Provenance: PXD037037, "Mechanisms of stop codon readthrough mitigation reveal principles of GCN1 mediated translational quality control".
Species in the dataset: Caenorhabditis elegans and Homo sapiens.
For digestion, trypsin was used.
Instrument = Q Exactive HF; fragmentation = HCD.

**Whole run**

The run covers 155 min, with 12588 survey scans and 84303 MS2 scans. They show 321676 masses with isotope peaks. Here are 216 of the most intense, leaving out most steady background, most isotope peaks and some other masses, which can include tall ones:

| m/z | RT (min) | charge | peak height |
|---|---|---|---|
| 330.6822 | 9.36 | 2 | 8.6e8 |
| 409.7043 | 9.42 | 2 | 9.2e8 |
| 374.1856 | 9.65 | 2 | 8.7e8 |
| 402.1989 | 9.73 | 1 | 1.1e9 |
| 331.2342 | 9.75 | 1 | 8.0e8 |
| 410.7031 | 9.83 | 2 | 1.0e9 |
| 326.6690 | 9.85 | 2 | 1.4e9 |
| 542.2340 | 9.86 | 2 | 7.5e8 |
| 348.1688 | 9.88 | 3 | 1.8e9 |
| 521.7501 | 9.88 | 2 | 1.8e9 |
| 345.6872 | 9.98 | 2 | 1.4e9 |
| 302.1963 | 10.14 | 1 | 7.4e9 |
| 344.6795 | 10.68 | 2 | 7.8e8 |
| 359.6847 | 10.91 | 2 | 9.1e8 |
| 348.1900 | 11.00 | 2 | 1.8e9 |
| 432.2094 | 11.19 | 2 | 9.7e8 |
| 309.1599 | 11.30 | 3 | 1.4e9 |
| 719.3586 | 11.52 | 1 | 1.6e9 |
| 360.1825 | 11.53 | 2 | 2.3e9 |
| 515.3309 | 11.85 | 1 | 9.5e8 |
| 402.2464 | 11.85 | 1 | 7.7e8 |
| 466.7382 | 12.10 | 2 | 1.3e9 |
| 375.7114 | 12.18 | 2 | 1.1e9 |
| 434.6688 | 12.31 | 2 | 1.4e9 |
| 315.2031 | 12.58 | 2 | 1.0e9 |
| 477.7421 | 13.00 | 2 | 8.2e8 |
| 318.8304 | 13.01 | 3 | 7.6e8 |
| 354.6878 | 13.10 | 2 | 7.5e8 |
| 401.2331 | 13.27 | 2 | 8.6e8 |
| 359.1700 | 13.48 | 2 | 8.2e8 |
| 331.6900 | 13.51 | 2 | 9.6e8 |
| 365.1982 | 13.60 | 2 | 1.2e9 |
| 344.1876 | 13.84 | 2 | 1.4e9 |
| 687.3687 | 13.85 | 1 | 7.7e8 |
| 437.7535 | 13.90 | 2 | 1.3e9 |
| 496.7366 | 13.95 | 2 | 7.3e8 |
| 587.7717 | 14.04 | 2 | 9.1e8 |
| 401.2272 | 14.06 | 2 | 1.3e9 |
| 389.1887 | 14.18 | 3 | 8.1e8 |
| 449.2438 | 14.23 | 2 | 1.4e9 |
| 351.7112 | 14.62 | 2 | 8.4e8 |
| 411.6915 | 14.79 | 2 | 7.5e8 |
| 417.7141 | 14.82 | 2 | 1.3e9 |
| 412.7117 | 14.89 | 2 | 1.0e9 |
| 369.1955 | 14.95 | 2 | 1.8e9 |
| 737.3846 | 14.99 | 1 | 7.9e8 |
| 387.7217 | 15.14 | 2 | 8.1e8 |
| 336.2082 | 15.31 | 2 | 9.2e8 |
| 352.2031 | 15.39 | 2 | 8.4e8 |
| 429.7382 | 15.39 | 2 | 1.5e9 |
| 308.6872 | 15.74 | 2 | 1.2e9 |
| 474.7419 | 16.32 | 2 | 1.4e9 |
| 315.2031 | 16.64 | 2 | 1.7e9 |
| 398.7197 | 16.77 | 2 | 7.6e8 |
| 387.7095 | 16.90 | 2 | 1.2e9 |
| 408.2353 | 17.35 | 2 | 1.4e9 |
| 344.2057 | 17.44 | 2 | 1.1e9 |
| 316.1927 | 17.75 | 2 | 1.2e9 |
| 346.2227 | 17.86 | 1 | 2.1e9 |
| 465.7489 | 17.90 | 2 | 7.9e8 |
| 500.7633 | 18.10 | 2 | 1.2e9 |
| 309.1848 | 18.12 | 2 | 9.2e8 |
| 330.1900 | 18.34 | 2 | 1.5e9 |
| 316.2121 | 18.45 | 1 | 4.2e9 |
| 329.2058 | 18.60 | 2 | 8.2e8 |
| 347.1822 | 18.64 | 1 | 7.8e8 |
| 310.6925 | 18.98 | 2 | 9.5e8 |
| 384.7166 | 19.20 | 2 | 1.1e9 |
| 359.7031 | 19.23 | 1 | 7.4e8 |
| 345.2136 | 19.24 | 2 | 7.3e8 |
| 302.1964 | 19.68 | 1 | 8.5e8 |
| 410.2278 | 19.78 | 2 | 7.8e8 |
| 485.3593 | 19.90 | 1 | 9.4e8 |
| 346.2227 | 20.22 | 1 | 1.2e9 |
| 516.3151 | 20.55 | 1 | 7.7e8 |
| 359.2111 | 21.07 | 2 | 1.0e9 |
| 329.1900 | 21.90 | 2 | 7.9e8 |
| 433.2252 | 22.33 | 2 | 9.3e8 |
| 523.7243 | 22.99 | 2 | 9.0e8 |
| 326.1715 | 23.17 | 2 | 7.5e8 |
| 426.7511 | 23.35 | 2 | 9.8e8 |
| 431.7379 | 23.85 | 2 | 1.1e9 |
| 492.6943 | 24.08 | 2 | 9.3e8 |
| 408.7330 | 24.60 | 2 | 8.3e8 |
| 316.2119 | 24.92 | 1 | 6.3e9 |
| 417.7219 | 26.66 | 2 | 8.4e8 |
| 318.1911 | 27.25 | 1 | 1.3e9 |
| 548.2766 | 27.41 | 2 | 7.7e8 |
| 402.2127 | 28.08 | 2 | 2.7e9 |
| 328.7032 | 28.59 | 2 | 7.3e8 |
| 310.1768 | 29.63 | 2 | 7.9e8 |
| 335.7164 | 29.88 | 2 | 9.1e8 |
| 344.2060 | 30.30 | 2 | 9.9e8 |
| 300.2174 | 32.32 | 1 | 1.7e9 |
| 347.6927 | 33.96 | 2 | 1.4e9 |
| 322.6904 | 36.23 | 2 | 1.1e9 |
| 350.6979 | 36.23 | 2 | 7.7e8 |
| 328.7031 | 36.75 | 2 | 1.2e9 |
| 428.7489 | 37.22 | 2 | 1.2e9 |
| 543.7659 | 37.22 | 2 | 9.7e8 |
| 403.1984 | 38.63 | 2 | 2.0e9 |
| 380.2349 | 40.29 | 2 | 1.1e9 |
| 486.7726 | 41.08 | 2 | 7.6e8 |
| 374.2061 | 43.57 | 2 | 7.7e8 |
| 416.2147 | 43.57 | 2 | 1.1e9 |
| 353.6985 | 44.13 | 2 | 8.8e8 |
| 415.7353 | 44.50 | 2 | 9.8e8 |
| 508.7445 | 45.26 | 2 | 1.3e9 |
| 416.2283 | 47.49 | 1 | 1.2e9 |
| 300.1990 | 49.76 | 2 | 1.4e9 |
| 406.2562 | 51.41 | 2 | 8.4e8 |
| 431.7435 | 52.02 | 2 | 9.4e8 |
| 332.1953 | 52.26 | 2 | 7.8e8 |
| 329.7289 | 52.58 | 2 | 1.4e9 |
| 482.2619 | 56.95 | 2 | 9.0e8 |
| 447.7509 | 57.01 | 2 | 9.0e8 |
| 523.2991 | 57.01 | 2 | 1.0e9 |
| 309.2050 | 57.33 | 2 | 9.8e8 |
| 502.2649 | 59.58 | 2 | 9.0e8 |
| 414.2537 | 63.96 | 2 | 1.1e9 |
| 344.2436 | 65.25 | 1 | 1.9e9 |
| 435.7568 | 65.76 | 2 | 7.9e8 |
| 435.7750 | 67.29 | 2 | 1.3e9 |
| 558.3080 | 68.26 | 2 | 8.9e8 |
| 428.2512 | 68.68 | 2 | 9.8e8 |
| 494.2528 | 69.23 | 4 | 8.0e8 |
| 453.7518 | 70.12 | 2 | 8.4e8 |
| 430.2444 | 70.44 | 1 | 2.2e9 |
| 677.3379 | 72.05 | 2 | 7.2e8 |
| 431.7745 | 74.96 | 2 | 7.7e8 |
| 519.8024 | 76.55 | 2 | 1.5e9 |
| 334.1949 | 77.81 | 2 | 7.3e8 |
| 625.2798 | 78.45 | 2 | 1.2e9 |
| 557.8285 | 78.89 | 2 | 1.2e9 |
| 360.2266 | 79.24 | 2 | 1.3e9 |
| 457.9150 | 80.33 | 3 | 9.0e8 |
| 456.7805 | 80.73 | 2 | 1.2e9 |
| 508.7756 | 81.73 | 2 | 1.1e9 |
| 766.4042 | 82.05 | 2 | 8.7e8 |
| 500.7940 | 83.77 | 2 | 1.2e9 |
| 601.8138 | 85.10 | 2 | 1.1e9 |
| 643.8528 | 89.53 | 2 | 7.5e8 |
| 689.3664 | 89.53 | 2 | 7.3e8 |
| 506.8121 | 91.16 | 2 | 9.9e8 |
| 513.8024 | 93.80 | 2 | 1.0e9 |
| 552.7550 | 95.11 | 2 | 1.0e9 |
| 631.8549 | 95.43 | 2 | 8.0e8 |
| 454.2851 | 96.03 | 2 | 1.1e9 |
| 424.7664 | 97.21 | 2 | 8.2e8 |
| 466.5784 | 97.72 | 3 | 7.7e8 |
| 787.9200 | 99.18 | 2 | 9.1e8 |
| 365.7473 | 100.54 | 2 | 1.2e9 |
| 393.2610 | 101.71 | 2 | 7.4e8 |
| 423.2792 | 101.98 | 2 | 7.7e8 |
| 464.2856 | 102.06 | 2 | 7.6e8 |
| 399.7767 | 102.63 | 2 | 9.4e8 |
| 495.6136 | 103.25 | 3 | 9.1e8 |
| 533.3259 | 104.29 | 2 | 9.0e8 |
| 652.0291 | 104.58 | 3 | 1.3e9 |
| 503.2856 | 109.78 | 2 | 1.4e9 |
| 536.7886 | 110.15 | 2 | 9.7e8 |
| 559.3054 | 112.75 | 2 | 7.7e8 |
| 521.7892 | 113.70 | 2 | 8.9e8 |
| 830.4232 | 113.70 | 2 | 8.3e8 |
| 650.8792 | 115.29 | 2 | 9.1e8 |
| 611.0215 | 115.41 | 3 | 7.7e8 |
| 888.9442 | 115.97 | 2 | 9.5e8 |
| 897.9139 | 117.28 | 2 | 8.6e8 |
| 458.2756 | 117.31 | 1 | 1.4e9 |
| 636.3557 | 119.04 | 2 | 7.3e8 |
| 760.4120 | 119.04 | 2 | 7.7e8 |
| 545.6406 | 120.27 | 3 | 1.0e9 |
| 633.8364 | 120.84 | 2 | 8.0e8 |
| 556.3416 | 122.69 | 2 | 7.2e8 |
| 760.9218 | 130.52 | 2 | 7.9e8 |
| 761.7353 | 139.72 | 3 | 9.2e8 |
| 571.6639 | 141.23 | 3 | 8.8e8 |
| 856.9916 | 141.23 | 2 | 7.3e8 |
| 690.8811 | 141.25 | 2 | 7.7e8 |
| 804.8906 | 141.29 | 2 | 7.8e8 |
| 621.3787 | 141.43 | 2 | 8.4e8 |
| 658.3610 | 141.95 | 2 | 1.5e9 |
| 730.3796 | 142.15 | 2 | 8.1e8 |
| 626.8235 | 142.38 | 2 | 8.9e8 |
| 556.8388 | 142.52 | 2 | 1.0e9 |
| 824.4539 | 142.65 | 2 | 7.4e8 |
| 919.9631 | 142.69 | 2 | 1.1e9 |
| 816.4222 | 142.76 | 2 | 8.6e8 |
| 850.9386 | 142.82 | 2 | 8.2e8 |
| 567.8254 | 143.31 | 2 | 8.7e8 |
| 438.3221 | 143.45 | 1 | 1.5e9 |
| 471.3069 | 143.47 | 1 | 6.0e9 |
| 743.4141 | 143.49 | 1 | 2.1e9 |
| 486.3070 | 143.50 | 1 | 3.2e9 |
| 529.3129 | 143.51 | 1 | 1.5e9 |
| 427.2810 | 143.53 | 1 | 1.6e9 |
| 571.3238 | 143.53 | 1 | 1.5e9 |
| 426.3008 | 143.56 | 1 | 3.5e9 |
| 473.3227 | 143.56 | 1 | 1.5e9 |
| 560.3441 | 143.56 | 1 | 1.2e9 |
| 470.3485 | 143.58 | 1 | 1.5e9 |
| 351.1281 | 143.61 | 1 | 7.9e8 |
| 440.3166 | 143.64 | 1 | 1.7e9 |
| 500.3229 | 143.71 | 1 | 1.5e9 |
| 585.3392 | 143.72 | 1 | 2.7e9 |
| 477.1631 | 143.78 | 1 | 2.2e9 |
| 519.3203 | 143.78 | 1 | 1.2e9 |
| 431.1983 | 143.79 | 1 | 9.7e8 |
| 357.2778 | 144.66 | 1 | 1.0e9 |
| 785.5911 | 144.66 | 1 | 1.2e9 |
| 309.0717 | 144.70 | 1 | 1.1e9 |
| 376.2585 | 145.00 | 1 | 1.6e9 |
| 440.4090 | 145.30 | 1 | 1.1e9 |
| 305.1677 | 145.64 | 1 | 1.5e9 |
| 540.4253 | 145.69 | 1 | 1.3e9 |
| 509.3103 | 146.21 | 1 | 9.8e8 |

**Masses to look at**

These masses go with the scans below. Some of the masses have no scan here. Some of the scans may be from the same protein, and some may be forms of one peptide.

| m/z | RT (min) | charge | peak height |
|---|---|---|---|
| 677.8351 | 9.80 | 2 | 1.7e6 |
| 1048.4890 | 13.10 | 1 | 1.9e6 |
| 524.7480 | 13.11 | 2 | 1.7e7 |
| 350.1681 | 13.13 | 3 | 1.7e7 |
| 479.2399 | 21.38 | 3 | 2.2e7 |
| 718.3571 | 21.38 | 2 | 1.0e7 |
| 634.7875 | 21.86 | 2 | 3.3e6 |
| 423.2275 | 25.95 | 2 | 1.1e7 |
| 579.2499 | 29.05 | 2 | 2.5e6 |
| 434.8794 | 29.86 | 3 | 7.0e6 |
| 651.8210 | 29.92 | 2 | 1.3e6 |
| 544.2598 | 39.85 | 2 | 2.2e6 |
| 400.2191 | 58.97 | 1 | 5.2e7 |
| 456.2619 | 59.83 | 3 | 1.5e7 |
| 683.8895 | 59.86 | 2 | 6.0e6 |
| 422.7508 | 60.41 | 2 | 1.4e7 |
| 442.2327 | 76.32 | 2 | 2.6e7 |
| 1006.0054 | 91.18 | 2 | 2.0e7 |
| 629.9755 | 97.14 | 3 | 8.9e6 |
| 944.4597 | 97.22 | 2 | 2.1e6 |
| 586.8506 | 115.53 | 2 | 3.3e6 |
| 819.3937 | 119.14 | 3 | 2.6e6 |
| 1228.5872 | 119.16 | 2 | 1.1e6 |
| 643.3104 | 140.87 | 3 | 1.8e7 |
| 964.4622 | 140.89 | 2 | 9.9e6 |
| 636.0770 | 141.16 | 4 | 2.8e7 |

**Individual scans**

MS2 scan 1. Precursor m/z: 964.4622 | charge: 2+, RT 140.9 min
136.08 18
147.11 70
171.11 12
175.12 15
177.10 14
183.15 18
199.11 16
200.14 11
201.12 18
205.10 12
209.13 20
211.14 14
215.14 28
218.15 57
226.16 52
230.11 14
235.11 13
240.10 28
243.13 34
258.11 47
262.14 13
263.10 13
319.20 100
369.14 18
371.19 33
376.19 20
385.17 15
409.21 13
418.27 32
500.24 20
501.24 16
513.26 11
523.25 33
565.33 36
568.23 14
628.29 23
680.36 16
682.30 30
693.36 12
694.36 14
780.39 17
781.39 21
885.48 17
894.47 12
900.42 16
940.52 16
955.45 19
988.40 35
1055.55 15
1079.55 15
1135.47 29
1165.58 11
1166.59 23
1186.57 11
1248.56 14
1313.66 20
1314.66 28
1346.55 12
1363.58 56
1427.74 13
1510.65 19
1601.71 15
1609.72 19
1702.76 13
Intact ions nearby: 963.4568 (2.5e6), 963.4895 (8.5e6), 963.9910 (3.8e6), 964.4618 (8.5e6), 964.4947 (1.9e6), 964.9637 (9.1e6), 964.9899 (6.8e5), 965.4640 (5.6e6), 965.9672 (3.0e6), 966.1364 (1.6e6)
Match: KPTADDNMDFLDFVTAK (99%)
What each peak is: 147.11 y1, 218.15 y2, 319.20 y3, 418.27 y4, 565.33 y5, 680.36 y6, 940.52 y8, 1055.55 y9, 1601.71 y14, 1702.76 y15, 900.42 y16(2+), 226.16 b2, 513.26 b5, 628.29 b6, 988.40 b9, 1135.47 b10, 568.23 b10(2+), 1248.56 b11, 1363.58 b12, 682.30 b12(2+), 1510.65 b13, 1609.72 b14, 200.14 y2-H2O, 201.12 y2-NH3, 209.13 b2-NH3, 1346.55 b12-NH3, 955.45 precursor-H2O(2+), 171.11 internal-PT-CO, 199.11 internal-PT, 235.11 internal-DF-CO, 263.10 internal-DF, 376.19 internal-DFL, 385.17 internal-PTAD
Looks chimeric with: IEQELFSGQLSGINFDK, charge 2, m/z 962.99; its peaks: 243.13 b2, 262.14 y2, 371.19 b3, 409.21 y3, 523.25 y4, 693.36 y6, 780.39 y7, 1165.58 y11

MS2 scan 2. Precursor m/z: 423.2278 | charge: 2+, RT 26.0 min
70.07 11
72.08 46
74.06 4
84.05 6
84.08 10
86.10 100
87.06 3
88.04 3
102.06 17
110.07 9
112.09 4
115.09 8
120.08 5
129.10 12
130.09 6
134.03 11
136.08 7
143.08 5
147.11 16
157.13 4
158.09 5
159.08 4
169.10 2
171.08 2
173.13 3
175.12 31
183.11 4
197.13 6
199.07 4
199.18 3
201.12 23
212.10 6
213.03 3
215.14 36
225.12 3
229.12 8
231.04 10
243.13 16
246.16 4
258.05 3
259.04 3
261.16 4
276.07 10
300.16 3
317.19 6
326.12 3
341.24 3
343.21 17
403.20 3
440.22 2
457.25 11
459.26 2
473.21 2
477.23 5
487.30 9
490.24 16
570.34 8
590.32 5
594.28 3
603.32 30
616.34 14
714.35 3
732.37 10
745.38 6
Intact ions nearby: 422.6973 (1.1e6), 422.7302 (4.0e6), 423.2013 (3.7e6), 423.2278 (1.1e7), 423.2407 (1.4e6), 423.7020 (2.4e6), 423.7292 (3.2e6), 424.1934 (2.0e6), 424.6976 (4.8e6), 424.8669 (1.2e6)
Match: LELSNNR (98%)
What each peak is: 175.12 y1, 403.20 y3, 490.24 y4, 603.32 y5, 732.37 y6, 243.13 b2, 158.09 y1-NH3, 473.21 y4-NH3, 714.35 y6-H2O, 225.12 b2-H2O, 215.14 a2, 84.05 imm. E-H2O, 86.10 imm. L/I, 87.06 imm. N, 102.06 imm. E, 112.09 imm. R-NH3

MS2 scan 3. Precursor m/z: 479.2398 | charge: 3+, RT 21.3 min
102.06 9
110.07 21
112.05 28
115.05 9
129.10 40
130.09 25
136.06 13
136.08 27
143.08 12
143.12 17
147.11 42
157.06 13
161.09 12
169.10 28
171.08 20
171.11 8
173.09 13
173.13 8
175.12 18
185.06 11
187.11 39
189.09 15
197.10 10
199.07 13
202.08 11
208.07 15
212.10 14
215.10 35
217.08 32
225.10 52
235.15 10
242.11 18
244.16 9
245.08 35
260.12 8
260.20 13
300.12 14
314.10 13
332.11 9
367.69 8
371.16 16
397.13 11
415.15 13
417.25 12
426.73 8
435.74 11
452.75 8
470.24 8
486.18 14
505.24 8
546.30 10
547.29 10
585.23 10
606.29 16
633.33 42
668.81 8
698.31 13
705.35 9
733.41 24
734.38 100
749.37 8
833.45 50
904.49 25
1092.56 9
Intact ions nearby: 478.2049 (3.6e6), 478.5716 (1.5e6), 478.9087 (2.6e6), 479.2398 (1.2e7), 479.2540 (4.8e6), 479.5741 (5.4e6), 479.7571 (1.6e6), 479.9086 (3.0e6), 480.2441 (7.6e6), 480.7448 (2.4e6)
Match: VDESTAVTSENRK (99%)
What each peak is: 147.11 y1, 417.25 y3, 546.30 y4, 633.33 y5, 734.38 y6, 367.69 y6(2+), 833.45 y7, 904.49 y8, 452.75 y8(2+), 1092.56 y10, 215.10 b2, 129.10 y1-H2O, 130.09 y1-NH3, 187.11 a2, 242.11 internal-STA-H2O, 260.12 internal-STA, 314.10 internal-DES-H2O, 332.11 internal-DES, 102.06 imm. E

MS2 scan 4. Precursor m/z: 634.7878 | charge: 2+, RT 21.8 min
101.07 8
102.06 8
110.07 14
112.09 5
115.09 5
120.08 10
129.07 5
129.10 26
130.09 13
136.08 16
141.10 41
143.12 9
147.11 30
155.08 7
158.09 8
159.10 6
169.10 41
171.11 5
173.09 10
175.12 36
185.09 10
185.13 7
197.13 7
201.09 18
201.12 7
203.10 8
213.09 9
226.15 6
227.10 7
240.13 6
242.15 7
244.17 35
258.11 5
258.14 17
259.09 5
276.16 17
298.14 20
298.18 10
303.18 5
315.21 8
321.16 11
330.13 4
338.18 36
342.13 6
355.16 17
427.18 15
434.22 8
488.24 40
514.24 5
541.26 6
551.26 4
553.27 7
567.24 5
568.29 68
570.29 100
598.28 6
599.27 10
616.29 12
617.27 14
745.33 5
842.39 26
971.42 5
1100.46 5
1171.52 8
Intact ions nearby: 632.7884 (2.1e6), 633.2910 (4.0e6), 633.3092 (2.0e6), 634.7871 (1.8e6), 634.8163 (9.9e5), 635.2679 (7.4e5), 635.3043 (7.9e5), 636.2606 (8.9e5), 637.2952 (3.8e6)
Match: PAEEPEQPDEK (99%)
What each peak is: 147.11 y1, 276.16 y2, 488.24 y4, 616.29 y5, 745.33 y6, 842.39 y7, 971.42 y8, 1100.46 y9, 1171.52 y10, 169.10 b2, 298.14 b3, 427.18 b4, 129.10 y1-H2O, 130.09 y1-NH3, 258.14 y2-H2O, 598.28 y5-H2O, 599.27 y5-NH3, 141.10 a2, 330.13 internal-AEE, 342.13 internal-PDE, 355.16 internal-PEQ, 567.24 internal-PEQPD, 101.07 imm. Q, 102.06 imm. E

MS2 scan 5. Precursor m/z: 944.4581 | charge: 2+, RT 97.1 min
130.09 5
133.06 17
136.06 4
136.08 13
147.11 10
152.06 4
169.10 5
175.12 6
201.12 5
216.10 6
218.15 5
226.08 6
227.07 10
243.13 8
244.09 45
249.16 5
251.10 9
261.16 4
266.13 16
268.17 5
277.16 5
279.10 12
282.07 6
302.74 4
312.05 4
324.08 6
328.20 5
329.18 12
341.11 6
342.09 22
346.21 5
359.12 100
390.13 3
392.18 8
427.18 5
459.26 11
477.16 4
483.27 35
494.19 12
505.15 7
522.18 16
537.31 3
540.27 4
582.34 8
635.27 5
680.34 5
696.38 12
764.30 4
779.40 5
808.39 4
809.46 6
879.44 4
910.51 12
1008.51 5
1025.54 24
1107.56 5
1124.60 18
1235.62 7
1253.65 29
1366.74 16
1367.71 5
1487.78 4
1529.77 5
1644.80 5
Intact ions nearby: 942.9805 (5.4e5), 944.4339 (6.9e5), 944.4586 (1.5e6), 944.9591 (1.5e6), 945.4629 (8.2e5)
Match: DQDYLEVDTLNVHQAK (99%)
What each peak is: 147.11 y1, 218.15 y2, 346.21 y3, 483.27 y4, 582.34 y5, 696.38 y6, 809.46 y7, 910.51 y8, 1025.54 y9, 1124.60 y10, 1253.65 y11, 1366.74 y12, 244.09 b2, 359.12 b3, 522.18 b4, 635.27 b5, 764.30 b6, 130.09 y1-NH3, 201.12 y2-NH3, 328.20 y3-H2O, 329.18 y3-NH3, 1008.51 y9-NH3, 226.08 b2-H2O, 227.07 b2-NH3, 341.11 b3-H2O, 342.09 b3-NH3, 505.15 b4-NH3, 216.10 a2, 494.19 a4, 243.13 internal-LE, 249.16 internal-YL-CO, 251.10 internal-DY-CO, 266.13 internal-HQ, 277.16 internal-YL, 279.10 internal-DY, 392.18 internal-DYL, 136.08 imm. Y

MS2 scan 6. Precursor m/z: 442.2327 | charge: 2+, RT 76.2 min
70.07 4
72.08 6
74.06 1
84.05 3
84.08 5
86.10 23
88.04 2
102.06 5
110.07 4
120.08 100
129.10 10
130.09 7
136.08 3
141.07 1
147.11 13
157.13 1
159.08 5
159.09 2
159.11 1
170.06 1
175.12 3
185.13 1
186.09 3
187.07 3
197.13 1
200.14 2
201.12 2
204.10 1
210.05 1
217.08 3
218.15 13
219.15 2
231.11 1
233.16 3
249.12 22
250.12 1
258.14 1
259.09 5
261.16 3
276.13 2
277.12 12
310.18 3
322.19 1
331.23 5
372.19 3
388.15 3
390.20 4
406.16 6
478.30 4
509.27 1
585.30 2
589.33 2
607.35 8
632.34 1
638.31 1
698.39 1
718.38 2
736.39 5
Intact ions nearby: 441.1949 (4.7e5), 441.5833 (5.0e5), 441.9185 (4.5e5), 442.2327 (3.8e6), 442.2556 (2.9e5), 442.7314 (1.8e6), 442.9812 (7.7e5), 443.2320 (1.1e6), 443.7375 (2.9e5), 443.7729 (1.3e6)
Match: FEEFLAK (99%)
What each peak is: 147.11 y1, 218.15 y2, 331.23 y3, 478.30 y4, 607.35 y5, 736.39 y6, 277.12 b2, 406.16 b3, 129.10 y1-H2O, 130.09 y1-NH3, 200.14 y2-H2O, 201.12 y2-NH3, 589.33 y5-H2O, 718.38 y6-H2O, 388.15 b3-H2O, 249.12 a2, 157.13 internal-LA-CO, 185.13 internal-LA, 233.16 internal-FL-CO, 261.16 internal-FL, 372.19 internal-EFL-H2O, 390.20 internal-EFL, 84.05 imm. E-H2O, 84.08 imm. K-NH3, 86.10 imm. L/I, 102.06 imm. E, 120.08 imm. F, 219.15 y2+i

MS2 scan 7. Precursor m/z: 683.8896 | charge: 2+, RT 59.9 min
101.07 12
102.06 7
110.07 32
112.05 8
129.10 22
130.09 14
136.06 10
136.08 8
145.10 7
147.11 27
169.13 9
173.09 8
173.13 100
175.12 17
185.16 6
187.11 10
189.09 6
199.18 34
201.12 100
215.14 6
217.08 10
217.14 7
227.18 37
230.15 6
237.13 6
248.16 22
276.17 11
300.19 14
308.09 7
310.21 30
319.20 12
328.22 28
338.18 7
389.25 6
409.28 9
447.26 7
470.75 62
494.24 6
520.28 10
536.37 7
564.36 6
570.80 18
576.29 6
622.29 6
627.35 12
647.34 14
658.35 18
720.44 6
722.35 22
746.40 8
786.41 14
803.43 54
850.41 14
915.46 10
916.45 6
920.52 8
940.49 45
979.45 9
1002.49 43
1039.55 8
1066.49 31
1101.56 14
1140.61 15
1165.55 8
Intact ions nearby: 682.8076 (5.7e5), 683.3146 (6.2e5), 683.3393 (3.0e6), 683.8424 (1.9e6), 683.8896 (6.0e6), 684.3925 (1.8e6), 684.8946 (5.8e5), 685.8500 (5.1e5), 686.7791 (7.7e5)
Match: ILTVHGVAEQATK (99%)
What each peak is: 147.11 y1, 248.16 y2, 319.20 y3, 447.26 y4, 576.29 y5, 647.34 y6, 746.40 y7, 803.43 y8, 940.49 y9, 470.75 y9(2+), 1039.55 y10, 520.28 y10(2+), 1140.61 y11, 570.80 y11(2+), 627.35 y12(2+), 227.18 b2, 328.22 b3, 564.36 b5, 720.44 b7, 920.52 b9, 129.10 y1-H2O, 130.09 y1-NH3, 230.15 y2-H2O, 310.21 b3-H2O, 409.28 b4-H2O, 199.18 a2, 145.10 internal-AT-CO, 173.09 internal-AT, 173.13 internal-TV-CO, 201.12 internal-TV, 215.14 internal-LT, 237.13 internal-VH, 338.18 internal-TVH, 101.07 imm. Q, 102.06 imm. E, 110.07 imm. H

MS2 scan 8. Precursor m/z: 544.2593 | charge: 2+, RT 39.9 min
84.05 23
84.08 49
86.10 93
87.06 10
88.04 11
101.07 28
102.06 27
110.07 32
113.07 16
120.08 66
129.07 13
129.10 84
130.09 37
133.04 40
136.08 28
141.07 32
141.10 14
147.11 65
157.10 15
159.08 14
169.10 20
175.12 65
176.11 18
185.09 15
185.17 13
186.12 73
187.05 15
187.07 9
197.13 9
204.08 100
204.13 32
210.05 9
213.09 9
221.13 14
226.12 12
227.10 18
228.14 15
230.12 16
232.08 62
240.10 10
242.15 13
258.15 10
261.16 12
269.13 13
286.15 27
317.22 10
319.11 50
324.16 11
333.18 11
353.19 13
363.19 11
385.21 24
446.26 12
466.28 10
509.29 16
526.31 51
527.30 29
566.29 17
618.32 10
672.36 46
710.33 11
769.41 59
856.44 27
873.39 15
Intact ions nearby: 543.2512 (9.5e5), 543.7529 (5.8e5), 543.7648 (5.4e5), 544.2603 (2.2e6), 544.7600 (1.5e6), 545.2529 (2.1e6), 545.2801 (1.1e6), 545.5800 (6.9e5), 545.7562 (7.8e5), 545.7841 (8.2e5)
Match: C(+57.02)ASPPELEGK (99%)
What each peak is: 147.11 y1, 204.13 y2, 333.18 y3, 446.26 y4, 672.36 y6, 769.41 y7, 385.21 y7(2+), 856.44 y8, 232.08 b2, 319.11 b3, 129.10 y1-H2O, 130.09 y1-NH3, 186.12 y2-H2O, 133.04 a1, 204.08 a2, 324.16 internal-PPE, 566.29 internal-PPELE, 84.05 imm. E-H2O, 84.08 imm. K-NH3, 86.10 imm. L/I, 102.06 imm. E

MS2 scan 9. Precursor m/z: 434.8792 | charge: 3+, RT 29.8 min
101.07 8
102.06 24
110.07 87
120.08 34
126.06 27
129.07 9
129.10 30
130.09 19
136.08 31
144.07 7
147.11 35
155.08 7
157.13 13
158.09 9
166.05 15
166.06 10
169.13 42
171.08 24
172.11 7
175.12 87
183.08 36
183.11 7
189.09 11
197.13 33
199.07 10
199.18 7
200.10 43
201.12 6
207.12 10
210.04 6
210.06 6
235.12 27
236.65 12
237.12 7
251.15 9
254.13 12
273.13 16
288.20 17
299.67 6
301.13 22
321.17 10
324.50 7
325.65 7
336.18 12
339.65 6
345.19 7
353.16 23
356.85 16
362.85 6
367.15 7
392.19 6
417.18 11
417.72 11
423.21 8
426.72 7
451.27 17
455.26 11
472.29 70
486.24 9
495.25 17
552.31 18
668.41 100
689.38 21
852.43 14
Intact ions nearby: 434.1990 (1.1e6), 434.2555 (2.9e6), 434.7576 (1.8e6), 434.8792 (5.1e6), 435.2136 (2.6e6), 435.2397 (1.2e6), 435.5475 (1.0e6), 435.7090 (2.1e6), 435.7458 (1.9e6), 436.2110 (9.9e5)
Match: ESPHYHTYLR (99%)
What each peak is: 175.12 y1, 288.20 y2, 451.27 y3, 552.31 y4, 689.38 y5, 345.19 y5(2+), 852.43 y6, 426.72 y6(2+), 495.25 y7(2+), 362.85 y8(3+), 158.09 y1-NH3, 336.18 y5-H2O(2+), 417.72 y6-H2O(2+), 486.24 y7-H2O(2+), 199.07 b2-H2O, 367.15 b6-H2O(2+), 102.06 a1, 189.09 a2, 110.07 imm. H, 136.08 imm. Y

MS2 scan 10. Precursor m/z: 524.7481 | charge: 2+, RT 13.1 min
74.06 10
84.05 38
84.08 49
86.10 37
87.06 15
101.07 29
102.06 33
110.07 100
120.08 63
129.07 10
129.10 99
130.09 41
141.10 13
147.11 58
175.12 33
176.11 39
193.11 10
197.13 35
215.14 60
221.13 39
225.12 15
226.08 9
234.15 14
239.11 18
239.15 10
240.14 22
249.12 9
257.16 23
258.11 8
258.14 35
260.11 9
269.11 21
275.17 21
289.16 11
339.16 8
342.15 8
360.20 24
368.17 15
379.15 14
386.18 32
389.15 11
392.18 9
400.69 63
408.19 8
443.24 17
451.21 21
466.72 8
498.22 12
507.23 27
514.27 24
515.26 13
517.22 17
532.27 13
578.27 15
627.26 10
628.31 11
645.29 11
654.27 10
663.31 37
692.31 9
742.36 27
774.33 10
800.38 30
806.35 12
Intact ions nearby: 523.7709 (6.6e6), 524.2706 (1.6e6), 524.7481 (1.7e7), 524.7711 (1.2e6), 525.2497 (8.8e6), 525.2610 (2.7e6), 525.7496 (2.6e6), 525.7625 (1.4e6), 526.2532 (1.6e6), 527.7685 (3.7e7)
Match: FTHMQEQK (99%)
What each peak is: 147.11 y1, 275.17 y2, 532.27 y4, 663.31 y5, 800.38 y6, 400.69 y6(2+), 451.21 y7(2+), 249.12 b2, 386.18 b3, 517.22 b4, 645.29 b5, 774.33 b6, 129.10 y1-H2O, 130.09 y1-NH3, 257.16 y2-H2O, 258.14 y2-NH3, 392.18 y6-NH3(2+), 368.17 b3-H2O, 627.26 b5-H2O, 379.15 b6-NH3(2+), 221.13 a2, 239.11 internal-TH, 260.11 internal-MQ, 269.11 internal-HM, 389.15 internal-MQE, 74.06 imm. T, 84.05 imm. E-H2O, 84.08 imm. K-NH3, 101.07 imm. Q, 102.06 imm. E, 110.07 imm. H, 120.08 imm. F

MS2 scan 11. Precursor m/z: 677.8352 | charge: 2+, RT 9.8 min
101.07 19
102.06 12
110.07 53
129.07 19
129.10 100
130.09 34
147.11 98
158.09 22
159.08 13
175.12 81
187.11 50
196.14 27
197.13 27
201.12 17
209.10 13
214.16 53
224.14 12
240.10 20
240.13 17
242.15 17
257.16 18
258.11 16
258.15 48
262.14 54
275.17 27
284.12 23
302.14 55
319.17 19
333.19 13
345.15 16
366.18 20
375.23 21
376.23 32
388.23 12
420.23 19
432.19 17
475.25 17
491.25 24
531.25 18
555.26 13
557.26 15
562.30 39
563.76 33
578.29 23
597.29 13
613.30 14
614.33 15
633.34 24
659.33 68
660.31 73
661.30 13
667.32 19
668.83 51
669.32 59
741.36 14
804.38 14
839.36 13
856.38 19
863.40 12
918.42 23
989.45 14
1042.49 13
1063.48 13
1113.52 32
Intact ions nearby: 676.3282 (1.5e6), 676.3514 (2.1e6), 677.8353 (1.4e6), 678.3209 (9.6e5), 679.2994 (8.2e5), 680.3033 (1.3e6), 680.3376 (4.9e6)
Match: QIAK(+58.01)DHEAEQK (75%)
What each peak is: 147.11 y1, 275.17 y2, 475.25 y4, 741.36 y6, 856.38 y7, 1042.49 y8, 1113.52 y9, 557.26 y9(2+), 242.15 b2, 614.33 b5, 129.10 y1-H2O, 130.09 y1-NH3, 257.16 y2-H2O, 258.15 y2-NH3, 839.36 y7-NH3, 224.14 b2-H2O, 597.29 b5-NH3, 863.40 b7-NH3, 1063.48 b9-NH3, 101.07 a1, 214.16 a2, 668.83 precursor-H2O(2+), 669.32 precursor-NH3(2+), 102.06 imm. E, 110.07 imm. H

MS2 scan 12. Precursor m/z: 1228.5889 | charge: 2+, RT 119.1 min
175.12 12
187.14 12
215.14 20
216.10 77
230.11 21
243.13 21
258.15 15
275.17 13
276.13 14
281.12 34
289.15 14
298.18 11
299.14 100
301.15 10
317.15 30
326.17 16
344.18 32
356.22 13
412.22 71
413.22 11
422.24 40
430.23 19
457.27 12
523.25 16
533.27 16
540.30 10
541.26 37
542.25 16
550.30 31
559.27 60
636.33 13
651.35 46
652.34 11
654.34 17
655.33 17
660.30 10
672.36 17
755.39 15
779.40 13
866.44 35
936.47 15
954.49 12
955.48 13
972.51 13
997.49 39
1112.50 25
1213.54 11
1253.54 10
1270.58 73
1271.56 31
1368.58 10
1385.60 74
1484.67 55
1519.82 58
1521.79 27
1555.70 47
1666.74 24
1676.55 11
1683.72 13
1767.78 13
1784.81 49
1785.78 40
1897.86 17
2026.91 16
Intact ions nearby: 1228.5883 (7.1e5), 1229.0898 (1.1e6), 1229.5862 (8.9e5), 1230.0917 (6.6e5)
Match: NTTIEITQAVDGTDMSQTQFQK (99%)
What each peak is: 275.17 y2, 422.24 y3, 550.30 y4, 651.35 y5, 779.40 y6, 866.44 y7, 997.49 y8, 1112.50 y9, 1213.54 y10, 1270.58 y11, 1385.60 y12, 1484.67 y13, 1555.70 y14, 1784.81 y16, 2026.91 y18, 216.10 b2, 317.15 b3, 430.23 b4, 559.27 b5, 672.36 b6, 972.51 b9, 258.15 y2-NH3, 533.27 y4-NH3, 1253.54 y11-NH3, 1368.58 y12-NH3, 1666.74 y15-NH3, 1767.78 y16-NH3, 299.14 b3-H2O, 412.22 b4-H2O, 541.26 b5-H2O, 542.25 b5-NH3, 654.34 b6-H2O, 655.33 b6-NH3, 755.39 b7-H2O, 954.49 b9-H2O, 955.48 b9-NH3, 289.15 a3, 187.14 internal-TI-CO, 215.14 internal-TI, 230.11 internal-TQ, 243.13 internal-IE, 276.13 internal-QF, 301.15 internal-TQA, 326.17 internal-TIE-H2O, 344.18 internal-TIE, 356.22 internal-IEI, 457.27 internal-TIEI

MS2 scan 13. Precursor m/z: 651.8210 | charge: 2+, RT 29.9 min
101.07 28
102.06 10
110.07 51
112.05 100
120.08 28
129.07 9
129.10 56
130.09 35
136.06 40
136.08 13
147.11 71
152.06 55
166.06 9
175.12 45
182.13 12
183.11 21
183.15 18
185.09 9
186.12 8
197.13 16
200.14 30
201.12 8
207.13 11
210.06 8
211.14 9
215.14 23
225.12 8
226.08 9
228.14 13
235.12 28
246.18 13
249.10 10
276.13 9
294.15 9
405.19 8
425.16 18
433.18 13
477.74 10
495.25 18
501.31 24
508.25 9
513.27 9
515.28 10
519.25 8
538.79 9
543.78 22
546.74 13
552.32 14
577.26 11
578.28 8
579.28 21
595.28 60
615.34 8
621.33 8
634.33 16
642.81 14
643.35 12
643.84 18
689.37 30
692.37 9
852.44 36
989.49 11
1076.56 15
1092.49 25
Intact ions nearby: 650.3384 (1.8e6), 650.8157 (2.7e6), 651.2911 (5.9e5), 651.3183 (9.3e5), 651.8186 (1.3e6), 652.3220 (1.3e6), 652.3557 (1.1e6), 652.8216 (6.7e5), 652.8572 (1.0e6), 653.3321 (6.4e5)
Same neutral mass as scan 9, at another charge and at about the same time. Shared peaks include that scan's y1, y4, y5, y6 and y7(2+).
Match: ESPHYHTYLR (90%)
What each peak is: 175.12 y1, 552.32 y4, 689.37 y5, 852.44 y6, 989.49 y7, 495.25 y7(2+), 543.78 y8(2+), 433.18 b4-H2O, 102.06 a1, 642.81 precursor-H2O(2+), 110.07 imm. H, 136.08 imm. Y

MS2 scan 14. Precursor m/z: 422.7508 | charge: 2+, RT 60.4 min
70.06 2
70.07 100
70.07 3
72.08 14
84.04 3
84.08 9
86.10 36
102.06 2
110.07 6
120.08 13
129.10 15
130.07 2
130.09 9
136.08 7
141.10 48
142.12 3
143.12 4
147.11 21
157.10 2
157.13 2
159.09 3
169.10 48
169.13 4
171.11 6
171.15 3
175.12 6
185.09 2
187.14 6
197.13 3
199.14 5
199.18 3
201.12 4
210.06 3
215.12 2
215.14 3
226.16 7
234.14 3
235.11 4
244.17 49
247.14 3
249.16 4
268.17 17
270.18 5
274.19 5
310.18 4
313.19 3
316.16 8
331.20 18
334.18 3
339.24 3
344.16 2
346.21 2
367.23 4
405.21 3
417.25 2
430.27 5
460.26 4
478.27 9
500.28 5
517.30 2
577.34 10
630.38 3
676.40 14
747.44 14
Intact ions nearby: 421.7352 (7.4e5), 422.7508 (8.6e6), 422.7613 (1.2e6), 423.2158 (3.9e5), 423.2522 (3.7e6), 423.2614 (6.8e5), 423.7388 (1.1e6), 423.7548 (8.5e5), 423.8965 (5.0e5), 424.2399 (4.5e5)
Match: PAVVFSPK (99%)
What each peak is: 147.11 y1, 244.17 y2, 331.20 y3, 478.27 y4, 577.34 y5, 676.40 y6, 747.44 y7, 169.10 b2, 268.17 b3, 367.23 b4, 129.10 y1-H2O, 130.09 y1-NH3, 226.16 y2-H2O, 313.19 y3-H2O, 460.26 y4-H2O, 141.10 a2, 339.24 a4, 143.12 internal-AV-CO, 157.10 internal-SP-CO, 171.11 internal-AV, 171.15 internal-VV-CO, 185.09 internal-SP, 199.14 internal-VV, 235.11 internal-FS, 247.14 internal-VF, 270.18 internal-AVV, 316.16 internal-VFS-H2O, 334.18 internal-VFS, 346.21 internal-VVF, 417.25 internal-AVVF, 70.07 imm. P, 72.08 imm. V, 84.08 imm. K-NH3, 120.08 imm. F

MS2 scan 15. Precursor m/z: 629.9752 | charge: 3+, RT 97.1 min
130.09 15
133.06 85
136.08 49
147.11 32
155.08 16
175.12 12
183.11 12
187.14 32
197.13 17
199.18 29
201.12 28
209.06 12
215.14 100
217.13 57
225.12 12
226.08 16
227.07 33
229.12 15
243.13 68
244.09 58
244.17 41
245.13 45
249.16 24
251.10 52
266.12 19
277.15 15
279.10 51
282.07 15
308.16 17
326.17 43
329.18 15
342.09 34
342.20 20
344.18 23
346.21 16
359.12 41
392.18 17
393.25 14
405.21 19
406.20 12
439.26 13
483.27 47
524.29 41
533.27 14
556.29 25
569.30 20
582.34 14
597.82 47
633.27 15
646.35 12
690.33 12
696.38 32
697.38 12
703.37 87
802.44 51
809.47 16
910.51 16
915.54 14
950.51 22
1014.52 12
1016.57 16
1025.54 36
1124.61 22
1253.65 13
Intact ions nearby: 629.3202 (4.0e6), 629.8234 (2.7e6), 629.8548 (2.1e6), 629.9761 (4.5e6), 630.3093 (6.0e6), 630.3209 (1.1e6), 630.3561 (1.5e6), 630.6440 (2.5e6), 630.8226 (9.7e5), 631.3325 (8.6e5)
Same neutral mass as scan 5, at another charge and at about the same time. The peaks in common include that scan's y3, y4, y5, y6, y8, y9, y10 and y11.
Match: DQDYLEVDTLNVHQAK (99%)
What each peak is: 147.11 y1, 346.21 y3, 483.27 y4, 582.34 y5, 696.38 y6, 910.51 y8, 1025.54 y9, 1124.61 y10, 1253.65 y11, 244.09 b2, 359.12 b3, 130.09 y1-NH3, 201.12 y2-NH3, 329.18 y3-NH3, 226.08 b2-H2O, 227.07 b2-NH3, 342.09 b3-NH3, 342.20 internal-LEV, 392.18 internal-DYL, 136.08 imm. Y

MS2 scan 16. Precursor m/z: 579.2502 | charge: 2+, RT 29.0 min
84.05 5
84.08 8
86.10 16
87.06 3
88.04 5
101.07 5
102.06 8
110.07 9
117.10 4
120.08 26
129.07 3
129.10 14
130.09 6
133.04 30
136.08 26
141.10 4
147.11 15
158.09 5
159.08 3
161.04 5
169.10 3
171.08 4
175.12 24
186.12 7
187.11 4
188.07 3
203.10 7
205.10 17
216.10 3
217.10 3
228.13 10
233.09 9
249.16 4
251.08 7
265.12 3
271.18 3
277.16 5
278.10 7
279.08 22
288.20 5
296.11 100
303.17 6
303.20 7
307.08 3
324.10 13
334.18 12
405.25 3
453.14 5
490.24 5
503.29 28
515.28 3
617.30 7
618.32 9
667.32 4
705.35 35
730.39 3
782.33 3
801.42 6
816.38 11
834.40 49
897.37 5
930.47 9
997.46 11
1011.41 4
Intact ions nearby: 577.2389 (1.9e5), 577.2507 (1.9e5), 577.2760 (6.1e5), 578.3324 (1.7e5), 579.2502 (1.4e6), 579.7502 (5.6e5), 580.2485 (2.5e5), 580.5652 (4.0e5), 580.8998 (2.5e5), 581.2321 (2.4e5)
Match: C(+57.02)YESDSQLR (99%)
What each peak is: 175.12 y1, 288.20 y2, 503.29 y4, 618.32 y5, 705.35 y6, 834.40 y7, 997.46 y8, 324.10 b2, 453.14 b3, 158.09 y1-NH3, 271.18 y2-NH3, 816.38 y7-H2O, 133.04 a1, 296.11 a2, 216.10 internal-SQ, 84.05 imm. E-H2O, 86.10 imm. L/I, 88.04 imm. D, 101.07 imm. Q, 102.06 imm. E, 136.08 imm. Y

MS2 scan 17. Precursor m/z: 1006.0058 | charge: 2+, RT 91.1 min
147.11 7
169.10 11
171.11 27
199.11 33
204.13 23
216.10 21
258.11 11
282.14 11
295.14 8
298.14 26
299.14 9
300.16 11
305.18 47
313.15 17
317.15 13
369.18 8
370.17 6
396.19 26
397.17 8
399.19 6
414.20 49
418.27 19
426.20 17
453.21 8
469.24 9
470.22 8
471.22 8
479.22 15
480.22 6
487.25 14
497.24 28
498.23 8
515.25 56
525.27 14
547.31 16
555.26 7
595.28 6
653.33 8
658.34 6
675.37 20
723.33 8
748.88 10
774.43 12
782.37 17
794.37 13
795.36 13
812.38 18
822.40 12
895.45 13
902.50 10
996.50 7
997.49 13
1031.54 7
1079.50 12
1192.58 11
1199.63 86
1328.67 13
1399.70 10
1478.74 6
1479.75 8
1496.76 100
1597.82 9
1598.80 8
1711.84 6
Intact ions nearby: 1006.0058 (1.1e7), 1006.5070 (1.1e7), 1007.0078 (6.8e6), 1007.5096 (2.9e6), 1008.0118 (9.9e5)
Match: TPTNTPAEPAEQVQEITGK (99%)
What each peak is: 147.11 y1, 204.13 y2, 305.18 y3, 418.27 y4, 547.31 y5, 675.37 y6, 774.43 y7, 902.50 y8, 1031.54 y9, 1199.63 y11, 1328.67 y12, 1399.70 y13, 1496.76 y14, 748.88 y14(2+), 1597.82 y15, 1711.84 y16, 199.11 b2, 300.16 b3, 414.20 b4, 515.25 b5, 812.38 b8, 658.34 y6-NH3, 1478.74 y14-H2O, 1479.75 y14-NH3, 282.14 b3-H2O, 396.19 b4-H2O, 397.17 b4-NH3, 497.24 b5-H2O, 595.28 b6-NH3, 794.37 b8-H2O, 795.36 b8-NH3, 171.11 a2, 487.25 a5, 997.49 precursor-NH3(2+), 169.10 internal-PA, 216.10 internal-TN, 258.11 internal-EQ, 295.14 internal-PTN-H2O, 298.14 internal-PAE, 313.15 internal-PTN, 317.15 internal-TNT, 369.18 internal-AEPA, 399.19 internal-TPAE, 426.20 internal-PAEQ, 525.27 internal-PAEQV, 653.33 internal-PAEQVQ

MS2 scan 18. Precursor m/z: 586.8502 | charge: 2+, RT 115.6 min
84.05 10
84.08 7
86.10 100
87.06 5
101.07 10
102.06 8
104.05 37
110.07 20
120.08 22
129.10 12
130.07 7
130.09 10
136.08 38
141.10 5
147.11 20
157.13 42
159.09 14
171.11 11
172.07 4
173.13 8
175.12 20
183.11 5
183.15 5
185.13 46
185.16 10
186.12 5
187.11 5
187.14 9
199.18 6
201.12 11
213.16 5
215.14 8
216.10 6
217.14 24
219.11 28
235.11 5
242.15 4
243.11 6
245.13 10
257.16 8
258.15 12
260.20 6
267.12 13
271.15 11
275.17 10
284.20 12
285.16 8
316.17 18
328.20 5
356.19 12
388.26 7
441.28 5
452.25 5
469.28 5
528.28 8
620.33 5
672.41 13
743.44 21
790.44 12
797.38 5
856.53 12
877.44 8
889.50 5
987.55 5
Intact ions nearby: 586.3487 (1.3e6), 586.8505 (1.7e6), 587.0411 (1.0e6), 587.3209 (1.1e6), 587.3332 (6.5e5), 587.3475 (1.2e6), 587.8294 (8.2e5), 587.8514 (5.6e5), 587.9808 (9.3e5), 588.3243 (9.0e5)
Match: ALMLAGNLIQK as its M+1 isotope (99%)
What each peak is: 147.11 y1, 275.17 y2, 388.26 y3, 672.41 y6, 743.44 y7, 856.53 y8, 185.13 b2, 316.17 b3, 129.10 y1-H2O, 130.09 y1-NH3, 257.16 y2-H2O, 258.15 y2-NH3, 157.13 a2, 172.07 internal-GN, 217.14 internal-LM-CO, 242.15 internal-IQ, 243.11 internal-AGN, 245.13 internal-LM, 285.16 internal-GNL, 356.19 internal-LAGN, 469.28 internal-NLIQ, 84.05 imm. Q-NH3, 84.08 imm. K-NH3, 86.10 imm. L/I, 87.06 imm. N, 101.07 imm. Q, 104.05 imm. M

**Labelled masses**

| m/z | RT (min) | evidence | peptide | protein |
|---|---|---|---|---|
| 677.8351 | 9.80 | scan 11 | QIAK(+58.01)DHEAEQK (uncertain) | Nucleolar protein 16 (A0A4V0IJD5), if the peptide is right |
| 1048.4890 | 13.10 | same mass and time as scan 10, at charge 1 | FTHMQEQK | ogdh-1 |
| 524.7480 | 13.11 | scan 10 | FTHMQEQK | ogdh-1 |
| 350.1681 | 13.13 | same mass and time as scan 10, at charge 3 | FTHMQEQK | ogdh-1 |
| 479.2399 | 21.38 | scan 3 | VDESTAVTSENRK | Nucleolar protein 16 (A0A4V0IJD5) |
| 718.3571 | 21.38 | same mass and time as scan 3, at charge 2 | VDESTAVTSENRK | Nucleolar protein 16 (A0A4V0IJD5) |
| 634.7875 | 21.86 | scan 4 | PAEEPEQPDEK | Bromo domain-containing protein (O76561) |
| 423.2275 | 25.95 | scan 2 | LELSNNR | lron-8 |
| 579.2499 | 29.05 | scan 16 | C(+57.02)YESDSQLR | imph-1 |
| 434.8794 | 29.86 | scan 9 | ESPHYHTYLR | Nucleolar protein 16 (A0A4V0IJD5) |
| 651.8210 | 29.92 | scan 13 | ESPHYHTYLR | Nucleolar protein 16 (A0A4V0IJD5) |
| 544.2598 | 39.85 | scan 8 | C(+57.02)ASPPELEGK | lron-8 |
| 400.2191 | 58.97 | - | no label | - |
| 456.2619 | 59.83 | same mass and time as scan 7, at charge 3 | ILTVHGVAEQATK | imph-1 |
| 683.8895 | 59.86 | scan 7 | ILTVHGVAEQATK | imph-1 |
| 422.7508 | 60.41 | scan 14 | PAVVFSPK | ogdh-1 |
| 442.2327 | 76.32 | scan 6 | FEEFLAK | ogdh-1 |
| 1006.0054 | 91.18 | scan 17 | TPTNTPAEPAEQVQEITGK | Nucleolar protein 16 (A0A4V0IJD5) |
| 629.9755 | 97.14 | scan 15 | DQDYLEVDTLNVHQAK | lron-8 |
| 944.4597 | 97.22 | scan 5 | DQDYLEVDTLNVHQAK | lron-8 |
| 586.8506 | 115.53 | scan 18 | ALMLAGNLIQK as its M+1 isotope | lron-8 |
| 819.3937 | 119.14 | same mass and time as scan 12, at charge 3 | NTTIEITQAVDGTDMSQTQFQK | Nucleolar protein 16 (A0A4V0IJD5) |
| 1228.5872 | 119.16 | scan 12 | NTTIEITQAVDGTDMSQTQFQK | Nucleolar protein 16 (A0A4V0IJD5) |
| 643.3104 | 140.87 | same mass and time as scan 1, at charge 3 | KPTADDNMDFLDFVTAK | Nucleolar protein 16 (A0A4V0IJD5) |
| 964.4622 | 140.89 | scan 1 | KPTADDNMDFLDFVTAK | Nucleolar protein 16 (A0A4V0IJD5) |
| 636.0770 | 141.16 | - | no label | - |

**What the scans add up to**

- Scans 1, 3, 9, 12, 13 and 17: 5 peptides of Nucleolar protein 16 (CELE_F49E2.5, A0A4V0IJD5). These scans cover residues 196-214, 322-338, 479-491, 1120-1141 and 1259-1268 of its 1285 residues. Scan 11 may belong here too.
- Scans 2, 5, 8, 15 and 18: 4 peptides of LRRCT domain-containing protein (lron-8, Q9N5D7). These scans cover residues 43-58, 183-189, 205-215 and 262-271 of its 341 residues.
- Scans 6, 10 and 14: 3 peptides of 2-oxoglutarate dehydrogenase, mitochondrial (ogdh-1, O61199). These scans cover residues 269-275, 855-862 and 1003-1010 of its 1029 residues.
- Scans 7 and 16: 2 peptides of K Homology domain-containing protein (imph-1, K8FE02). These scans cover residues 363-375 and 484-492 of its 854 residues.